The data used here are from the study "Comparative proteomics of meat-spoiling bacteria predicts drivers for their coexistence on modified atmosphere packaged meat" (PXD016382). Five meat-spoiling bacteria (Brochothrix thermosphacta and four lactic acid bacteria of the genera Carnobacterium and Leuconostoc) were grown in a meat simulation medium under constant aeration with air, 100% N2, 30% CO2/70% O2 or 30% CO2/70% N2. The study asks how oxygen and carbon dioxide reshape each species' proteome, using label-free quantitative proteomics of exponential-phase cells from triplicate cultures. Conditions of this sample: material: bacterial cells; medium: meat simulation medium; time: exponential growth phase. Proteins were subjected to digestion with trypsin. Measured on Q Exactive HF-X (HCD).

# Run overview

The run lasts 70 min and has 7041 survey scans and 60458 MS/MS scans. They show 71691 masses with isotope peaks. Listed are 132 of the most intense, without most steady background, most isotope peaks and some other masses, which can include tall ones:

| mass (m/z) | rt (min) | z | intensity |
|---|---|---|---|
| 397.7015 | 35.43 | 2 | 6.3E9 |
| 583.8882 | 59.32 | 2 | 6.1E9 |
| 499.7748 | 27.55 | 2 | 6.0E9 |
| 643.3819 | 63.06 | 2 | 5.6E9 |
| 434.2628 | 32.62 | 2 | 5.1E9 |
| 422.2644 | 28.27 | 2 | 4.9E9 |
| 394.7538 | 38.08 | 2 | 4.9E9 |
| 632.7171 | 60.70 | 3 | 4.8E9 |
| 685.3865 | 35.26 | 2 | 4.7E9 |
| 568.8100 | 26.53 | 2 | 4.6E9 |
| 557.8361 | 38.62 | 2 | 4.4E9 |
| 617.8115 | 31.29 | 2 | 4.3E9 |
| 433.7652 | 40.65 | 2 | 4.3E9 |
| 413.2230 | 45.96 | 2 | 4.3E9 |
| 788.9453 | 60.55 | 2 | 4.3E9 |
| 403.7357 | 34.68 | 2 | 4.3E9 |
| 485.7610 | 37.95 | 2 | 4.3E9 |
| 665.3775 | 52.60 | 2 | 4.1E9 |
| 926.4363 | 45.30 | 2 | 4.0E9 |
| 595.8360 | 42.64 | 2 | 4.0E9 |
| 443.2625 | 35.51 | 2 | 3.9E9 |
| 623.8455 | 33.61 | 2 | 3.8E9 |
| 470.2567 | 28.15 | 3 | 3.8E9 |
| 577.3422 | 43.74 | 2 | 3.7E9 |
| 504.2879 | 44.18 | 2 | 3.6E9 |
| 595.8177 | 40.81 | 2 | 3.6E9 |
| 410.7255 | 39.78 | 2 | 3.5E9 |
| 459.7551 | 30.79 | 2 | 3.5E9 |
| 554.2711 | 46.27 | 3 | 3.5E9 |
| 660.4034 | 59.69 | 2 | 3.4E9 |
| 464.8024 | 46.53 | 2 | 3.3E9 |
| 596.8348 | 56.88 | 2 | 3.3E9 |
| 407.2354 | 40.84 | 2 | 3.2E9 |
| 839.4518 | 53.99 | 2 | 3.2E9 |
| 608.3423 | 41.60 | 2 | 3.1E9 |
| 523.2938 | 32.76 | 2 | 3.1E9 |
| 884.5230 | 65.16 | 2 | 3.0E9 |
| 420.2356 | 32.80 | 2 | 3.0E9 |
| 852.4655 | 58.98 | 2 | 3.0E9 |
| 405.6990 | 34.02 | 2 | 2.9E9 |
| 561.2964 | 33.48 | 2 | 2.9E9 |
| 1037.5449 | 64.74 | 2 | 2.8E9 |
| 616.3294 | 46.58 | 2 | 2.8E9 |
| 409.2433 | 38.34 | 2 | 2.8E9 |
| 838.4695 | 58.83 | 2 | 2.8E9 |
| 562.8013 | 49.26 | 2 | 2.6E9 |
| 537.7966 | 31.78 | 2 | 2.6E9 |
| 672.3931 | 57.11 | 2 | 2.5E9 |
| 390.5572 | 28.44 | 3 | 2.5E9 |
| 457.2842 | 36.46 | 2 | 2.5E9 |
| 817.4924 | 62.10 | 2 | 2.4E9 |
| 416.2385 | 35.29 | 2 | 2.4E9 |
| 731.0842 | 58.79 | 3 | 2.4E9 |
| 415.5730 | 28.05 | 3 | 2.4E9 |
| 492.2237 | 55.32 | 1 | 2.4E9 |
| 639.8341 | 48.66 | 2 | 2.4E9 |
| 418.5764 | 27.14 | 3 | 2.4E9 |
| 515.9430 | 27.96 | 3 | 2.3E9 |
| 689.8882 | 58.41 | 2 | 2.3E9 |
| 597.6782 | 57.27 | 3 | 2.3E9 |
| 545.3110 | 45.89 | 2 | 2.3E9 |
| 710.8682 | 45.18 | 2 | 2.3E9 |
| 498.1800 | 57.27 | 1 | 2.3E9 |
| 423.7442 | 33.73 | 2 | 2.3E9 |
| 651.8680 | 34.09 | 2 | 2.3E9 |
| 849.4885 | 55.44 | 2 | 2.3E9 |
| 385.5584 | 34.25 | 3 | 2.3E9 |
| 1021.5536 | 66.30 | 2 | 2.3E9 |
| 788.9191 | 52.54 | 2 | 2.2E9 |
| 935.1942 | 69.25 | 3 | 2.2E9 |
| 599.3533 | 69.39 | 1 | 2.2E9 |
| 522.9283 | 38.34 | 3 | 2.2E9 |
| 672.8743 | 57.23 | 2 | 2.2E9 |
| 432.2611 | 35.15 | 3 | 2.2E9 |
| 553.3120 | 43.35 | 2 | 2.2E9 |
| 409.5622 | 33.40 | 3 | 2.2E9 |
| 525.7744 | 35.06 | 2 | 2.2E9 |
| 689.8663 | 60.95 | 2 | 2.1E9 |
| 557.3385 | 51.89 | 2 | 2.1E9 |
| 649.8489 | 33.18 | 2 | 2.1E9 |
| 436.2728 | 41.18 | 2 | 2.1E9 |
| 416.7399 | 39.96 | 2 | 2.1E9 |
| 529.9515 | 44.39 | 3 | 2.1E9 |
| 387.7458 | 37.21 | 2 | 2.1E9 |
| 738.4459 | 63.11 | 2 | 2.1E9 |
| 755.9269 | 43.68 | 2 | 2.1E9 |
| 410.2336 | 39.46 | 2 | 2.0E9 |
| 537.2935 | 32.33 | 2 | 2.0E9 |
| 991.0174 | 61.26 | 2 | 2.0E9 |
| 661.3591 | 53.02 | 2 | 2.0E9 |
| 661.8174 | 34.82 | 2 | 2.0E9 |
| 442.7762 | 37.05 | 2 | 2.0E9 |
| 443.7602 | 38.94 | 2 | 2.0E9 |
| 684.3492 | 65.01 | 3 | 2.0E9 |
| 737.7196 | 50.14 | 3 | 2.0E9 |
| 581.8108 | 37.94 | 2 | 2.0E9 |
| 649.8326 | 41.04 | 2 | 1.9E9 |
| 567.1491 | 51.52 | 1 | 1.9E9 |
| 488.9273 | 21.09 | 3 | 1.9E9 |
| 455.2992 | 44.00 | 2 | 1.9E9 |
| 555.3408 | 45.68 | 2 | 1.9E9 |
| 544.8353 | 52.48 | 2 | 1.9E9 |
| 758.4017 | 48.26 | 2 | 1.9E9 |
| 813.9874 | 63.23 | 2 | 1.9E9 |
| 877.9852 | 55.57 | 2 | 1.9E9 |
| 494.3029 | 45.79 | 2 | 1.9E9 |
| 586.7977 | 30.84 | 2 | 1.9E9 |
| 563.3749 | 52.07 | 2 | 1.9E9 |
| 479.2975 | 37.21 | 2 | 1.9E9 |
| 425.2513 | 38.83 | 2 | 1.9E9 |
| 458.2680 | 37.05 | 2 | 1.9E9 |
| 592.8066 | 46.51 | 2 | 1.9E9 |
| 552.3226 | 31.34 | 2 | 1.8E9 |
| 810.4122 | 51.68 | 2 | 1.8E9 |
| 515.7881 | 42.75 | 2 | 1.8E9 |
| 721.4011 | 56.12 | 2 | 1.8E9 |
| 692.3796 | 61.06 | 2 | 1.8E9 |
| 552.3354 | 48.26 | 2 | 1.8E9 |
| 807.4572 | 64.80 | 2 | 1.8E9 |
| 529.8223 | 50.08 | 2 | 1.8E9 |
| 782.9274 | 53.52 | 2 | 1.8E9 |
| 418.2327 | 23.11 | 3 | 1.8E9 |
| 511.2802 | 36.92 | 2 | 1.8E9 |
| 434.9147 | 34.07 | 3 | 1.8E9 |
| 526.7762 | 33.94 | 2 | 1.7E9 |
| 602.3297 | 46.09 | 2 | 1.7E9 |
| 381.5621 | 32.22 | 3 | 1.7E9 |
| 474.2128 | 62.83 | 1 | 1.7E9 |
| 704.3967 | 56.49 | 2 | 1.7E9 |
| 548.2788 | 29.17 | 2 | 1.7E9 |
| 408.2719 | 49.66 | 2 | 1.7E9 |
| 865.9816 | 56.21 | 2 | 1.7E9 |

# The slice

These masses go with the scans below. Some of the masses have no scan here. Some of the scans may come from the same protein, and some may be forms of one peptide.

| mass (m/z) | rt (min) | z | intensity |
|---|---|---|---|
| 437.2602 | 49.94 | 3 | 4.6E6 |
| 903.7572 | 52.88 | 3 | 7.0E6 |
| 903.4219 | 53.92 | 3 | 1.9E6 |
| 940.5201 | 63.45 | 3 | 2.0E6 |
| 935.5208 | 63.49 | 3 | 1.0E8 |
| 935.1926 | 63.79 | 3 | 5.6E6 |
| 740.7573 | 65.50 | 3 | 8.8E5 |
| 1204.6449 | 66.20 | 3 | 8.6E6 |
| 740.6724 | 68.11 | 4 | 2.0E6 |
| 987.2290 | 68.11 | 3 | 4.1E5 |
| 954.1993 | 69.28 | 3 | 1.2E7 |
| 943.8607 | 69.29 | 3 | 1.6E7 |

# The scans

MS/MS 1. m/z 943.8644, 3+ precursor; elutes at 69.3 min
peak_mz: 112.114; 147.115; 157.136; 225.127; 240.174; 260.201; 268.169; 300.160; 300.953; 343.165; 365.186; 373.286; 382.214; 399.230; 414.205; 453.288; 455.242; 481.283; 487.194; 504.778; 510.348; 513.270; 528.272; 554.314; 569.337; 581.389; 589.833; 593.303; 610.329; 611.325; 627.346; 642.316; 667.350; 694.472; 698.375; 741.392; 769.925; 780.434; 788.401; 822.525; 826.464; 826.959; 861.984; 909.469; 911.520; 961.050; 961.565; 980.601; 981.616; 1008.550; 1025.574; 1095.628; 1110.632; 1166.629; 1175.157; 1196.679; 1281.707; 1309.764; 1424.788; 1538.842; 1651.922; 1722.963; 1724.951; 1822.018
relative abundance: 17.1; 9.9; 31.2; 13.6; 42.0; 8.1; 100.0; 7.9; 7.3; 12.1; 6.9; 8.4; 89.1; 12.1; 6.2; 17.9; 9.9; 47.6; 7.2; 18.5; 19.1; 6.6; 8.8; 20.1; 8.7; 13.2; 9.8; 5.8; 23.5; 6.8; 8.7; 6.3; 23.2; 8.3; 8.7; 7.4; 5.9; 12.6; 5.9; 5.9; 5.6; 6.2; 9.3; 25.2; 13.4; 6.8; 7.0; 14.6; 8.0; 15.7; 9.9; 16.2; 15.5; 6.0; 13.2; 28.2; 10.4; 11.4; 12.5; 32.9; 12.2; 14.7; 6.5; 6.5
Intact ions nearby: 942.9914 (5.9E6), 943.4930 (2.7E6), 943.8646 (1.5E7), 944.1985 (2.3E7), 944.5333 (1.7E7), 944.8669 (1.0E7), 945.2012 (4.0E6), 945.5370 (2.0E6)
What it could be:
* [Delta:H(2)C(2)]-IQNVEGLEVVAINDLTDASQLAHLLK (confidence 90%)
From: Glyceraldehyde-3-phosphate dehydrogenase (gap, A0A1D2K175)
Peak labels:
m/z 268.169: b2
m/z 382.214: b3
m/z 481.283: b4
m/z 240.174: a2
m/z 1538.842: y14
m/z 1196.679: y11
m/z 909.469: b8
m/z 610.329: b5
m/z 667.350: b6
m/z 510.348: y4
m/z 453.288: a4
m/z 112.114: a1
m/z 1095.628: y10
m/z 1008.550: b9
m/z 1110.632: y21 2+
m/z 1722.963: y16
m/z 980.601: y9
m/z 911.520: y17 2+
m/z 581.389: y5
m/z 1175.157: y22 2+
m/z 780.434: b7
m/z 1424.788: y13
m/z 1651.922: y15
m/z 343.165: NVE internal
m/z 399.230: VEGL internal
m/z 1309.764: y12
m/z 1281.707: y24 2+
m/z 147.115: y1
m/z 1025.574: y19 2+
m/z 589.833: y11-H2O 2+
m/z 861.984: y16 2+
m/z 373.286: y3
m/z 694.472: y6
m/z 260.201: y2
m/z 300.160: EGL internal
m/z 365.186: b3-NH3
m/z 961.050: y18 2+
m/z 1822.018: y17
m/z 414.205: AIND internal
m/z 826.959: y15 2+ isotope
m/z 1166.629: y22-NH3 2+
m/z 769.925: y14 2+
m/z 822.525: y7
m/z 593.303: b5-NH3
m/z 826.464: y15 2+

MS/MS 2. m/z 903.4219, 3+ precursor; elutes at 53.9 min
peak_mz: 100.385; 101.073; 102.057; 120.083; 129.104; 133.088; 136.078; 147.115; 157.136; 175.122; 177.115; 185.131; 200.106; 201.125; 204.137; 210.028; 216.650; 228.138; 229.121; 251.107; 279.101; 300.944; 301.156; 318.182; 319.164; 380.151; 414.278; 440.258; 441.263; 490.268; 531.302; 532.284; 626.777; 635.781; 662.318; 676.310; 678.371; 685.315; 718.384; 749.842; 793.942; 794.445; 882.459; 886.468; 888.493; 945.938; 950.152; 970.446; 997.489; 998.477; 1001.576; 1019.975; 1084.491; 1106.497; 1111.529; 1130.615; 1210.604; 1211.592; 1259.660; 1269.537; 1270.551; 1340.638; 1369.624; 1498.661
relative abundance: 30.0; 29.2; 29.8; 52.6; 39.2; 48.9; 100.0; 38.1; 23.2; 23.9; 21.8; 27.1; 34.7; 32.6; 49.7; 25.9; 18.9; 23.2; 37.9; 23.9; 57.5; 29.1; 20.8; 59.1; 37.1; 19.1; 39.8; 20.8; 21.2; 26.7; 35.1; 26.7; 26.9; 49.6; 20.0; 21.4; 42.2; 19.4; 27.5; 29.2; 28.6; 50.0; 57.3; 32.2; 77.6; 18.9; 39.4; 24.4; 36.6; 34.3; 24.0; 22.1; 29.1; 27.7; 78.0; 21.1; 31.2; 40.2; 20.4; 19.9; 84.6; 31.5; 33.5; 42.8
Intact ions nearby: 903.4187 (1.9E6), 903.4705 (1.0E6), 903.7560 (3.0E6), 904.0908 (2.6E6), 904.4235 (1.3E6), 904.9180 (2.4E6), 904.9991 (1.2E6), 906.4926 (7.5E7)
What it could be:
* YDTTQGRFDGEVEVNDGFFNVNGK (confidence 99%)
From: Glyceraldehyde-3-phosphate dehydrogenase (gap, A0A1D2K175)
Peak labels:
m/z 136.078: imm. Y
m/z 1270.551: b11
m/z 1111.529: y10
m/z 318.182: y3
m/z 279.101: b2
m/z 882.459: y8
m/z 120.083: imm. F
m/z 204.137: y2
m/z 635.781: b11 2+
m/z 1498.661: b13
m/z 678.371: y6
m/z 129.104: y1-H2O
m/z 147.115: y1
m/z 229.121: EV internal
m/z 997.489: y9
m/z 531.302: y5
m/z 1369.624: b12
m/z 201.125: EV-CO internal
m/z 1210.604: y11
m/z 102.057: imm. E
m/z 101.073: imm. Q
m/z 749.842: b13 2+
m/z 1084.491: b9
m/z 626.777: b11-H2O 2+
m/z 251.107: a2
m/z 676.310: b12-H2O 2+
m/z 301.156: y3-NH3
m/z 685.315: b12 2+
m/z 380.151: b3

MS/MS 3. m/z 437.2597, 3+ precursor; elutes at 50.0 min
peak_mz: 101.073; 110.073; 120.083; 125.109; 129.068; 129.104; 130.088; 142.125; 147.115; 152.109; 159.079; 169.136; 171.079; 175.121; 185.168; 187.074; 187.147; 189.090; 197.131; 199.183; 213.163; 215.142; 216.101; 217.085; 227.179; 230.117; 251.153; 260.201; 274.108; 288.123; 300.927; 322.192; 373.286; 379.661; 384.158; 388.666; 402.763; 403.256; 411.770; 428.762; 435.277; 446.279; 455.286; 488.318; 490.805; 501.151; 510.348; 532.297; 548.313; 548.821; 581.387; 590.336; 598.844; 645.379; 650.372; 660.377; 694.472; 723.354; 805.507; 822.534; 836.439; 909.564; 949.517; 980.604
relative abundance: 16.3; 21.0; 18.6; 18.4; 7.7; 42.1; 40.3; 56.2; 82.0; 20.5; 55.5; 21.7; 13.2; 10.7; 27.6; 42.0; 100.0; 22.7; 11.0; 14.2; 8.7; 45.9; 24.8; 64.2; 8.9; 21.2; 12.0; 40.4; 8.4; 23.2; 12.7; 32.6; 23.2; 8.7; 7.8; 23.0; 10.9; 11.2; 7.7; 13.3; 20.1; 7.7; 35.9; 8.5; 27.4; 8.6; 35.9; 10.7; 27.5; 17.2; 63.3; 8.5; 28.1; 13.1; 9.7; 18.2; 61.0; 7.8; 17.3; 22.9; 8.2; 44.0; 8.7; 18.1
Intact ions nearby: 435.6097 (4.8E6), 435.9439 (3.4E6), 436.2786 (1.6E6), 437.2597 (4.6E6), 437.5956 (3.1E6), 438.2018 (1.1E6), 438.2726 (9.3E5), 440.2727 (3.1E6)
Relative to scan 1, this peptide measures about 1519.81 Da lighter. Recurring here: that scan's y1, y2, y3, y4, y5, y6, y7 and y9.
What it could be:
* LTDASQLAHLLK (confidence 99%)
From: Glyceraldehyde-3-phosphate dehydrogenase (gap, A0A1D2K175)
Peak labels:
m/z 187.147: y3 2+
m/z 147.115: y1
m/z 217.085: TD internal
m/z 581.387: y5
m/z 694.472: y6
m/z 159.079: AS internal
m/z 215.142: b2
m/z 909.564: y8
m/z 129.104: y1-H2O
m/z 187.074: DA internal
m/z 260.201: y2
m/z 130.088: y1-NH3
m/z 455.286: y8 2+
m/z 510.348: y4
m/z 322.192: LAH internal
m/z 598.844: y11 2+
m/z 490.805: y9 2+
m/z 216.101: SQ internal
m/z 288.123: TDA internal
m/z 373.286: y3
m/z 822.534: y7
m/z 189.090: TD-CO internal
m/z 110.073: imm. H
m/z 435.277: LAHL internal
m/z 980.604: y9
m/z 805.507: y7-NH3
m/z 101.073: imm. Q
m/z 199.183: LL-CO internal
m/z 251.153: HL internal
m/z 403.256: y7-NH3 2+
m/z 197.131: b2-H2O
m/z 227.179: LL internal
m/z 590.336: y11-NH3 2+
m/z 274.108: DAS internal
m/z 411.770: y7 2+
m/z 446.279: y8-H2O 2+

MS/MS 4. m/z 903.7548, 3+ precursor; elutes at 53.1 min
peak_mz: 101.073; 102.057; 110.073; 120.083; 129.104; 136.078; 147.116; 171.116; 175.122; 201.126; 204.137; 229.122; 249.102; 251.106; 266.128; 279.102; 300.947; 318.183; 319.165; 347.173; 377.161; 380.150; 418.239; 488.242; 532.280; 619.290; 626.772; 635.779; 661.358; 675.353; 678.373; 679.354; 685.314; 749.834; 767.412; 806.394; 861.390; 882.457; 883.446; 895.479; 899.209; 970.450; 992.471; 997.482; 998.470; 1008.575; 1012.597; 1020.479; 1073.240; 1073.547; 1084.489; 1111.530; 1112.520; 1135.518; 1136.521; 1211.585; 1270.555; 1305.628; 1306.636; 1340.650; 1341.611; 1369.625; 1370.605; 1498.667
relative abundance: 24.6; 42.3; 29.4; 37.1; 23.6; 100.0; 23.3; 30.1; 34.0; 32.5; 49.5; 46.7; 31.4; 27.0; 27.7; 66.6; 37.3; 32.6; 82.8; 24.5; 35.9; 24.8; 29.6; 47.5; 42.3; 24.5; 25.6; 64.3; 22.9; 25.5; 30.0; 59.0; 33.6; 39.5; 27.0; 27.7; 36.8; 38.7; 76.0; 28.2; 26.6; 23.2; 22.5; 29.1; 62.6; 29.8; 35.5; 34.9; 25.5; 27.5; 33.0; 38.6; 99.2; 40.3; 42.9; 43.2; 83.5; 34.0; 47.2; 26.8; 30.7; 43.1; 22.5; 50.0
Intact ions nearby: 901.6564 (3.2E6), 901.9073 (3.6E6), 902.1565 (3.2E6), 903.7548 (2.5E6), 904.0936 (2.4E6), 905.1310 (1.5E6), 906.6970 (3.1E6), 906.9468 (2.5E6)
Against scan 2, the neutral mass is about 1.00 Da heavier. Recurring here: that scan's b11, b11 2+, b12, b12 2+, b13, b13 2+, y1 and y2. Moved by the same mass: scan 2's y6 to 679.354, y8 to 883.446, y9 to 998.470, y10 to 1112.520, y11 to 1211.585.
What it could be:
* YDTTQGRFDGEVEVNDGFFNVN[Deamidated]GK (confidence 98%)
From: Glyceraldehyde-3-phosphate dehydrogenase (gap, A0A1D2K175)
Peak labels:
m/z 136.078: imm. Y
m/z 1112.520: y10
m/z 1270.555: b11
m/z 319.165: y3
m/z 883.446: y8
m/z 279.102: b2
m/z 635.779: b11 2+
m/z 998.470: y9
m/z 679.354: y6
m/z 1498.667: b13
m/z 204.137: y2
m/z 229.122: EV internal
m/z 1211.585: y11
m/z 1369.625: b12
m/z 532.280: y5
m/z 102.057: imm. E
m/z 749.834: b13 2+
m/z 120.083: imm. F
m/z 685.314: b12 2+
m/z 1084.489: b9
m/z 201.126: EV-CO internal
m/z 418.239: y4
m/z 251.106: a2
m/z 626.772: b11-H2O 2+
m/z 380.150: b3
m/z 101.073: imm. Q
m/z 129.104: y1-H2O
m/z 147.116: y1

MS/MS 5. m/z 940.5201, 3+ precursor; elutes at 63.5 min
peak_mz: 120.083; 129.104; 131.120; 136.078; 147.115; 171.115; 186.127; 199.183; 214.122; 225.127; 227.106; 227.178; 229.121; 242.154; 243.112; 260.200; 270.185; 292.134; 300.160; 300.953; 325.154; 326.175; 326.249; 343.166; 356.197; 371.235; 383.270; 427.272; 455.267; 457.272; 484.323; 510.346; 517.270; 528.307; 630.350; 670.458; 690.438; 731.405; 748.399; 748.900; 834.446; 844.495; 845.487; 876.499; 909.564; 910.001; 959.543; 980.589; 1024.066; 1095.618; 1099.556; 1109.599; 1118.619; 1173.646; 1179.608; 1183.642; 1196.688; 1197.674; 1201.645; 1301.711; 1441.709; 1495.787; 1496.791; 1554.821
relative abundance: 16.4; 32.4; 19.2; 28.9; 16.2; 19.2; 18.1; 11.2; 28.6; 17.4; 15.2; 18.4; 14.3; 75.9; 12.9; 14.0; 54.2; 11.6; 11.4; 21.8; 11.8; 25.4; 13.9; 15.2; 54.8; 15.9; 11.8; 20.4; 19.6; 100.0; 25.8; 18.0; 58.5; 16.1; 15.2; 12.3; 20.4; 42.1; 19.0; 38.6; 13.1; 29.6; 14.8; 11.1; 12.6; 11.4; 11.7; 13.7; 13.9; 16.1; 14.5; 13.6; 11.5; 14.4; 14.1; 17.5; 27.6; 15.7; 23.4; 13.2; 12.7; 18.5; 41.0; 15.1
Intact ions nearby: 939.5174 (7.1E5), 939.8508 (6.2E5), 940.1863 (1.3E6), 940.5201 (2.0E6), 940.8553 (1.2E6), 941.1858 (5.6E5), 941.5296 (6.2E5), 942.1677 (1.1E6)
What it could be: no reliable match

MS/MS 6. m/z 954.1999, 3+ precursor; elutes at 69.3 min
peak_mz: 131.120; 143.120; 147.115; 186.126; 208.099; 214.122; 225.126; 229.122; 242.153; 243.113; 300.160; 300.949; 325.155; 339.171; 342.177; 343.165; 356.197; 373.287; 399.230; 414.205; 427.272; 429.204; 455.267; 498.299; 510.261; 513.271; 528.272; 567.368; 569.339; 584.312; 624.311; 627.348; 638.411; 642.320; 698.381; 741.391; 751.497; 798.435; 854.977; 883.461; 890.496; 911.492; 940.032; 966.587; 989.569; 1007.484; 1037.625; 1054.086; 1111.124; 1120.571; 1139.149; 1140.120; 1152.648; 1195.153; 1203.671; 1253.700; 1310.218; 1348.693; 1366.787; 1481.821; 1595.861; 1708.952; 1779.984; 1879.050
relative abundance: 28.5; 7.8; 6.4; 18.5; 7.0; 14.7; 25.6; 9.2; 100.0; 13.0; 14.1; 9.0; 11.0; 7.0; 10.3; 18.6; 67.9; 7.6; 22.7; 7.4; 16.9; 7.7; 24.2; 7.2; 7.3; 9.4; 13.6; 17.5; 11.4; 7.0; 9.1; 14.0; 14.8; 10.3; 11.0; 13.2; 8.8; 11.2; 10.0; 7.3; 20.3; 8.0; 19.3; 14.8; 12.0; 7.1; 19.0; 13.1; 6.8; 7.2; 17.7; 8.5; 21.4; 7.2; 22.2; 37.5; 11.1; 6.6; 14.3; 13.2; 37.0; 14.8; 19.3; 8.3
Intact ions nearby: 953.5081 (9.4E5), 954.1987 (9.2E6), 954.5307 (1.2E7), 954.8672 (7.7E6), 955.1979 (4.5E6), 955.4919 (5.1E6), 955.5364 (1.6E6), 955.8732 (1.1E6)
What it could be:
* IQNVEGLEVVAINDLTDASQLAH[Carbamidomethyl]LLK (confidence 90%)
From: Glyceraldehyde-3-phosphate dehydrogenase (gap, A0A1D2K175)
Peak labels:
m/z 242.153: b2
m/z 356.197: b3
m/z 1253.700: y11
m/z 1595.861: y14
m/z 225.126: b2-NH3
m/z 455.267: b4
m/z 399.230: VEGL internal
m/z 1203.671: y22 2+
m/z 1152.648: b11
m/z 890.496: y16 2+
m/z 1779.984: y16
m/z 940.032: y17 2+
m/z 1037.625: y9
m/z 343.165: NVE internal
m/z 186.126: NV-CO internal
m/z 1139.149: y21 2+
m/z 567.368: y4
m/z 427.272: a4
m/z 638.411: y5
m/z 1708.952: y15
m/z 966.587: y8
m/z 214.122: NV internal
m/z 1366.787: y12
m/z 300.160: EGL internal
m/z 627.348: y11 2+
m/z 1481.821: y13
m/z 1054.086: y19 2+
m/z 243.113: QN internal
m/z 989.569: y18 2+
m/z 798.435: y14 2+
m/z 1310.218: y24 2+
m/z 325.155: NVE-H2O internal
m/z 854.977: y15 2+
m/z 229.122: VE internal
m/z 624.311: b6-NH3
m/z 751.497: y6
m/z 1879.050: y17
m/z 429.204: EGLE internal
m/z 373.287: y3
m/z 414.205: AIND internal
m/z 883.461: b8
m/z 1195.153: y22-NH3 2+
m/z 584.312: b5
m/z 339.171: b3-NH3
m/z 147.115: y1

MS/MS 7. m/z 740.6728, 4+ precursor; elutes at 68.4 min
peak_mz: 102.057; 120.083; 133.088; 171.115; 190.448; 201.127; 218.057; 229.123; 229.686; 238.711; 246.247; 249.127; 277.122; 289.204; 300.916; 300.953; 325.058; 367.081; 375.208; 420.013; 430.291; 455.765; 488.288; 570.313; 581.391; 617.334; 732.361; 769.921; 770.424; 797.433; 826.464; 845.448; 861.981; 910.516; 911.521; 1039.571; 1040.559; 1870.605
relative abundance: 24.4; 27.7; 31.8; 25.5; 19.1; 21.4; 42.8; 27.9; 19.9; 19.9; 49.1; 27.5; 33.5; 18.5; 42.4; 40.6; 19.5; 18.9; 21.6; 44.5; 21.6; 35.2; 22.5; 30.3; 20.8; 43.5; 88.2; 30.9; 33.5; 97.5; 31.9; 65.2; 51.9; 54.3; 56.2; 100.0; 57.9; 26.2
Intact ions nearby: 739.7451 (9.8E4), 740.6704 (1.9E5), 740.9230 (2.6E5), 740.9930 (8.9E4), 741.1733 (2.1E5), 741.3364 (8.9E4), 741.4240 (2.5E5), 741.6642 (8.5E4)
Compared with scan 1, this peptide measures about 130.09 Da heavier. Shared peaks include that scan's y5, y14 2+, y15 2+, y16 2+ and y17 2+. Moved by the same mass: scan 1's b6 to 797.433 (b7 here), b7 to 910.516 (b8 here), b8 to 1039.571 (b9 here).
What it could be:
* RIQNVEGLEVVAINDLTDASQLAHLLK (confidence 90%)
From: Glyceraldehyde-3-phosphate dehydrogenase (gap, A0A1D2K175)
Peak labels:
m/z 1039.571: b9
m/z 797.433: b7
m/z 911.521: y17 2+
m/z 910.516: b8
m/z 861.981: y16 2+
m/z 455.765: b8 2+
m/z 770.424: y14 2+ isotope
m/z 826.464: y15 2+
m/z 769.921: y14 2+
m/z 102.057: imm. E
m/z 581.391: y5

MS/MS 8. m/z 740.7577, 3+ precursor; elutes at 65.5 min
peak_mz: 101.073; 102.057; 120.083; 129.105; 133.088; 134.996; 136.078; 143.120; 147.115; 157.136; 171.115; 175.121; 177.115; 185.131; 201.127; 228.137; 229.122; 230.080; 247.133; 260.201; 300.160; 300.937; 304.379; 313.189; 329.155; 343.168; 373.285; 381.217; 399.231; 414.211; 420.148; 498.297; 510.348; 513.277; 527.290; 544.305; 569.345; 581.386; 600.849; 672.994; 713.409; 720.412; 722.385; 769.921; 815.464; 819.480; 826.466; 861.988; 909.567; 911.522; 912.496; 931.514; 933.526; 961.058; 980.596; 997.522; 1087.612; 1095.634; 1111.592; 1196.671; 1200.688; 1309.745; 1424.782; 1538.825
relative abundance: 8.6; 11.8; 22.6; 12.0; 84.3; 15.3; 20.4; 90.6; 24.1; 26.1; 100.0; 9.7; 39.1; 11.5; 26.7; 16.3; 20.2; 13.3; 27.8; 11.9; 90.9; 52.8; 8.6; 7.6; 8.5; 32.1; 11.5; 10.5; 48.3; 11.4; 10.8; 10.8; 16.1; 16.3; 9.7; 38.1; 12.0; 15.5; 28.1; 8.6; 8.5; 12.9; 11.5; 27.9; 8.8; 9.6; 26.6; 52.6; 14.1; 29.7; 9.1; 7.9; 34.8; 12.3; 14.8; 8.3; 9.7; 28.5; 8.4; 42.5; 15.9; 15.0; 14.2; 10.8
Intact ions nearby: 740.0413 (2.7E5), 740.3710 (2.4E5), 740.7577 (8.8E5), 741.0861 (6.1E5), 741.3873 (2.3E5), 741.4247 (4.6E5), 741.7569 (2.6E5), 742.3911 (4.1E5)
Relative to scan 7, this peptide measures about 739.41 Da lighter. Shared peaks include scan 7's y5, y14 2+, y15 2+, y16 2+ and y17 2+. Shifted by that mass: that scan's b9 to 300.160 (b3 here).
What it could be:
* GLEVVAINDLTDASQLAHLLK (confidence 99%)
From: Glyceraldehyde-3-phosphate dehydrogenase (gap, A0A1D2K175)
Peak labels:
m/z 171.115: b2
m/z 300.160: b3
m/z 143.120: a2
m/z 861.988: y16 2+
m/z 399.231: b4
m/z 1196.671: y11
m/z 343.168: IND internal
m/z 911.522: y17 2+
m/z 1095.634: y10
m/z 769.921: y14 2+
m/z 201.127: EV-CO internal
m/z 826.466: y15 2+
m/z 157.136: AI-CO internal
m/z 147.115: y1
m/z 229.122: EV internal
m/z 228.137: IN internal
m/z 510.348: y4
m/z 581.386: y5
m/z 980.596: y9
m/z 1424.782: y13
m/z 909.567: y8
m/z 230.080: ND internal
m/z 961.058: y18 2+
m/z 129.105: y1-H2O
m/z 569.345: b6
m/z 260.201: y2
m/z 102.057: imm. E
m/z 185.131: AI internal
m/z 373.285: y3
m/z 1538.825: y14
m/z 498.297: b5
m/z 381.217: b4-H2O
m/z 101.073: imm. Q
m/z 313.189: QLA internal

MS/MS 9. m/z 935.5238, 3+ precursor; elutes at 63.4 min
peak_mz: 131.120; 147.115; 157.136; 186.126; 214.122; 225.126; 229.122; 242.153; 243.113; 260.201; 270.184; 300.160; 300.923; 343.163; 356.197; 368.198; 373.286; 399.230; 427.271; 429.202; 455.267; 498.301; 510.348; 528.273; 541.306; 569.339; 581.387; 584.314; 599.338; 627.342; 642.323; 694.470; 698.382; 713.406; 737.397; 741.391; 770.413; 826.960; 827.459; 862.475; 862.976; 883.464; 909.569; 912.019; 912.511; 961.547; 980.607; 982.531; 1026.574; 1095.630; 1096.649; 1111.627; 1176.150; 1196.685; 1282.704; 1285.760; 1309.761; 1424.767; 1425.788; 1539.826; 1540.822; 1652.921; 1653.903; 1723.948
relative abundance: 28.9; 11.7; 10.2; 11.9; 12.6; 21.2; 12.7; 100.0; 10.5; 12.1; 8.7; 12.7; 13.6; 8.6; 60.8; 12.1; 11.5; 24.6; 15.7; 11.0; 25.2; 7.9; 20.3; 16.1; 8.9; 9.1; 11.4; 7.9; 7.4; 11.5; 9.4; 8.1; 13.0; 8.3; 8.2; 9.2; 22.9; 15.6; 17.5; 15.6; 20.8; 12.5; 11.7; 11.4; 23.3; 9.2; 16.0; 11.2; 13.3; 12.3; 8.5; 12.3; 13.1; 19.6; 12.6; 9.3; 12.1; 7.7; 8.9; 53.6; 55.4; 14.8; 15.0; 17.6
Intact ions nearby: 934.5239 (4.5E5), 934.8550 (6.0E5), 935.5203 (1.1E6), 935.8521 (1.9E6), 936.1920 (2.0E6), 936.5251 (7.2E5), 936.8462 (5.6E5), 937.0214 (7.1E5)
Relative to scan 6, this peptide measures about 56.03 Da lighter. Shared peaks include that scan's b2, b3, b4, b5, b8, y1 and y3. Shifted by that mass, divided by the ion's charge: scan 6's y14 to 1539.826, y14 2+ to 770.413, y15 to 1652.921, y15 2+ to 826.960, y16 to 1723.948.
What it could be:
* IQNVEGLEVVAIN[Deamidated]DLTDASQLAHLLK (confidence 85%)
From: Glyceraldehyde-3-phosphate dehydrogenase (gap, A0A1D2K175)
Peak labels:
m/z 242.153: b2
m/z 356.197: b3
m/z 1540.822: y14 isotope
m/z 1539.826: y14
m/z 455.267: b4
m/z 399.230: VEGL internal
m/z 770.413: y14 2+
m/z 225.126: b2-NH3
m/z 862.976: y16 2+ isotope
m/z 510.348: y4
m/z 1196.685: y11
m/z 1723.948: y16
m/z 827.459: y15 2+ isotope
m/z 980.607: y9
m/z 427.271: a4
m/z 826.960: y15 2+
m/z 862.475: y16 2+
m/z 1652.921: y15
m/z 229.122: VE internal
m/z 300.160: EGL internal
m/z 214.122: NV internal
m/z 883.464: b8
m/z 1095.630: y10
m/z 1309.761: y12
m/z 260.201: y2
m/z 186.126: NV-CO internal
m/z 147.115: y1
m/z 909.569: y8
m/z 373.286: y3
m/z 912.019: y17 2+
m/z 581.387: y5
m/z 982.531: b9
m/z 429.202: EGLE internal
m/z 243.113: QN internal
m/z 961.547: y18 2+
m/z 270.184: VVA internal
m/z 343.163: NVE internal
m/z 737.397: b7-NH3
m/z 694.470: y6
m/z 584.314: b5

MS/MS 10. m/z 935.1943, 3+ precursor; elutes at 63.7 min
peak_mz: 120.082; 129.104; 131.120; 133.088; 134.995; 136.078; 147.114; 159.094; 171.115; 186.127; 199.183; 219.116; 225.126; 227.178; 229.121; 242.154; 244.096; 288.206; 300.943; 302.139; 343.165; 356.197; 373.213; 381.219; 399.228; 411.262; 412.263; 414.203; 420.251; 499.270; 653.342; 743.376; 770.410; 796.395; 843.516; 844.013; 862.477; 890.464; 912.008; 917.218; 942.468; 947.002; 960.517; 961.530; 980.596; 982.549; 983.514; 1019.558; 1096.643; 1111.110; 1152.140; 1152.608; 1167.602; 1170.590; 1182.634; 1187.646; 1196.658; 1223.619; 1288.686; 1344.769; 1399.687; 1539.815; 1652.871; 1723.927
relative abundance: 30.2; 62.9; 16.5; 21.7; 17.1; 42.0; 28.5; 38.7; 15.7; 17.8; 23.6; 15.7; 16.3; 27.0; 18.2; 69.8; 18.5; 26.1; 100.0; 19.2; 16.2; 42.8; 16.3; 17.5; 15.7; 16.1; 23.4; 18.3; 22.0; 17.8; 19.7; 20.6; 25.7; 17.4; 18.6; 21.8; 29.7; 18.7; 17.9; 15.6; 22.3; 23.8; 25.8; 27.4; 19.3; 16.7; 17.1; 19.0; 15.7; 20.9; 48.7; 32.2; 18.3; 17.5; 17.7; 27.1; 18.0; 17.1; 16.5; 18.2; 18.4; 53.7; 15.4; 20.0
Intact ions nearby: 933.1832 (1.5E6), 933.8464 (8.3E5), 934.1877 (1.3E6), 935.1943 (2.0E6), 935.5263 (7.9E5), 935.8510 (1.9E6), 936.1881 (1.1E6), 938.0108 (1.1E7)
Compared with scan 6, this peptide measures about 57.02 Da lighter. The peaks in common include that scan's b2, b3 and y1. Moved by the same mass: scan 6's y9 to 980.596, y11 to 1196.658.
What it could be:
* IQNVEGLEVVAINDLTDASQLAHLLK (confidence 60%)
From: Glyceraldehyde-3-phosphate dehydrogenase (gap, A0A1D2K175), if the peptide is right
Peak labels:
m/z 242.154: b2
m/z 129.104: y1-H2O
m/z 356.197: b3
m/z 1152.608: b11
m/z 147.114: y1
m/z 980.596: y9
m/z 1196.658: y11
m/z 982.549: b9
m/z 225.126: b2-NH3

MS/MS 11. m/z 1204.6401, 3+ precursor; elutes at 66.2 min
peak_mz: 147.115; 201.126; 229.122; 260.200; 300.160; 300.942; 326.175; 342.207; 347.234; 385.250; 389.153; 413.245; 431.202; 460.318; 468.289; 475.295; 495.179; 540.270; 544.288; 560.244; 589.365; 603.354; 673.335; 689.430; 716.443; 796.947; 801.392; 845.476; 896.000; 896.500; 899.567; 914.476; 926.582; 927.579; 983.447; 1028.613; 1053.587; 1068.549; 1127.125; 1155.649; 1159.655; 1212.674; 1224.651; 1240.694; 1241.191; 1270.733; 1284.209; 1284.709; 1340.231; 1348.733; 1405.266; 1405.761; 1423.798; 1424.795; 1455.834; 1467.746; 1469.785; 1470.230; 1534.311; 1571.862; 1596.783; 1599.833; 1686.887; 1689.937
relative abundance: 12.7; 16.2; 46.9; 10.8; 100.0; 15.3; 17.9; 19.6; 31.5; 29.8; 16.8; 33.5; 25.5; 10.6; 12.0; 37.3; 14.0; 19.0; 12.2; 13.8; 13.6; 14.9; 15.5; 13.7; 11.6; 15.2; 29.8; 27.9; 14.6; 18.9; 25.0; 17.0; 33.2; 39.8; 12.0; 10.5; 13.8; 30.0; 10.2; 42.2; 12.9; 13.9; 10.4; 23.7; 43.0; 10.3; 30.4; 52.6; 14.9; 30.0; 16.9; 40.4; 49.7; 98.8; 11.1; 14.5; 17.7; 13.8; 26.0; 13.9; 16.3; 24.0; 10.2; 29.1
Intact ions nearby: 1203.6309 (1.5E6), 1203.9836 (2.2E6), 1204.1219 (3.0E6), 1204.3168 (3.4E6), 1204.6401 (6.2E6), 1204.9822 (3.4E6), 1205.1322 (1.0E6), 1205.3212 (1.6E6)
What it could be: no peptide assigned

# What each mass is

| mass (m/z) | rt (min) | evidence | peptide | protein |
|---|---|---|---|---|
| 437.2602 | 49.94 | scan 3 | LTDASQLAHLLK | gap |
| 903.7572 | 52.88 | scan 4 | YDTTQGRFDGEVEVNDGFFNVN[Deamidated]GK | gap |
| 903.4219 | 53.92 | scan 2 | YDTTQGRFDGEVEVNDGFFNVNGK | gap |
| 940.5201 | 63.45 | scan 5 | unlabelled | - |
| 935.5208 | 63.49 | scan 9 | IQNVEGLEVVAIN[Deamidated]DLTDASQLAHLLK | gap |
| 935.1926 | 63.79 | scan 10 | IQNVEGLEVVAINDLTDASQLAHLLK (uncertain) | gap, if the peptide is right |
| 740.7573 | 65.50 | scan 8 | GLEVVAINDLTDASQLAHLLK | gap |
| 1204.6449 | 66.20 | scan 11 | unlabelled | - |
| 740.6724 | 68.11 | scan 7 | RIQNVEGLEVVAINDLTDASQLAHLLK | gap |
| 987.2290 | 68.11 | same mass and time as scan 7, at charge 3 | RIQNVEGLEVVAINDLTDASQLAHLLK | gap |
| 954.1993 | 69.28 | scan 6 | IQNVEGLEVVAINDLTDASQLAH[Carbamidomethyl]LLK | gap |
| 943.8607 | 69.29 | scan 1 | [Delta:H(2)C(2)]-IQNVEGLEVVAINDLTDASQLAHLLK | gap |

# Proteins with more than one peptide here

- Scans 1, 2, 3, 4, 6, 7, 8 and 9: 5 peptides of Glyceraldehyde-3-phosphate dehydrogenase (gap, A0A1D2K175). These scans cover residues 20-70 of its 338 residues. Scan 10 may belong here too.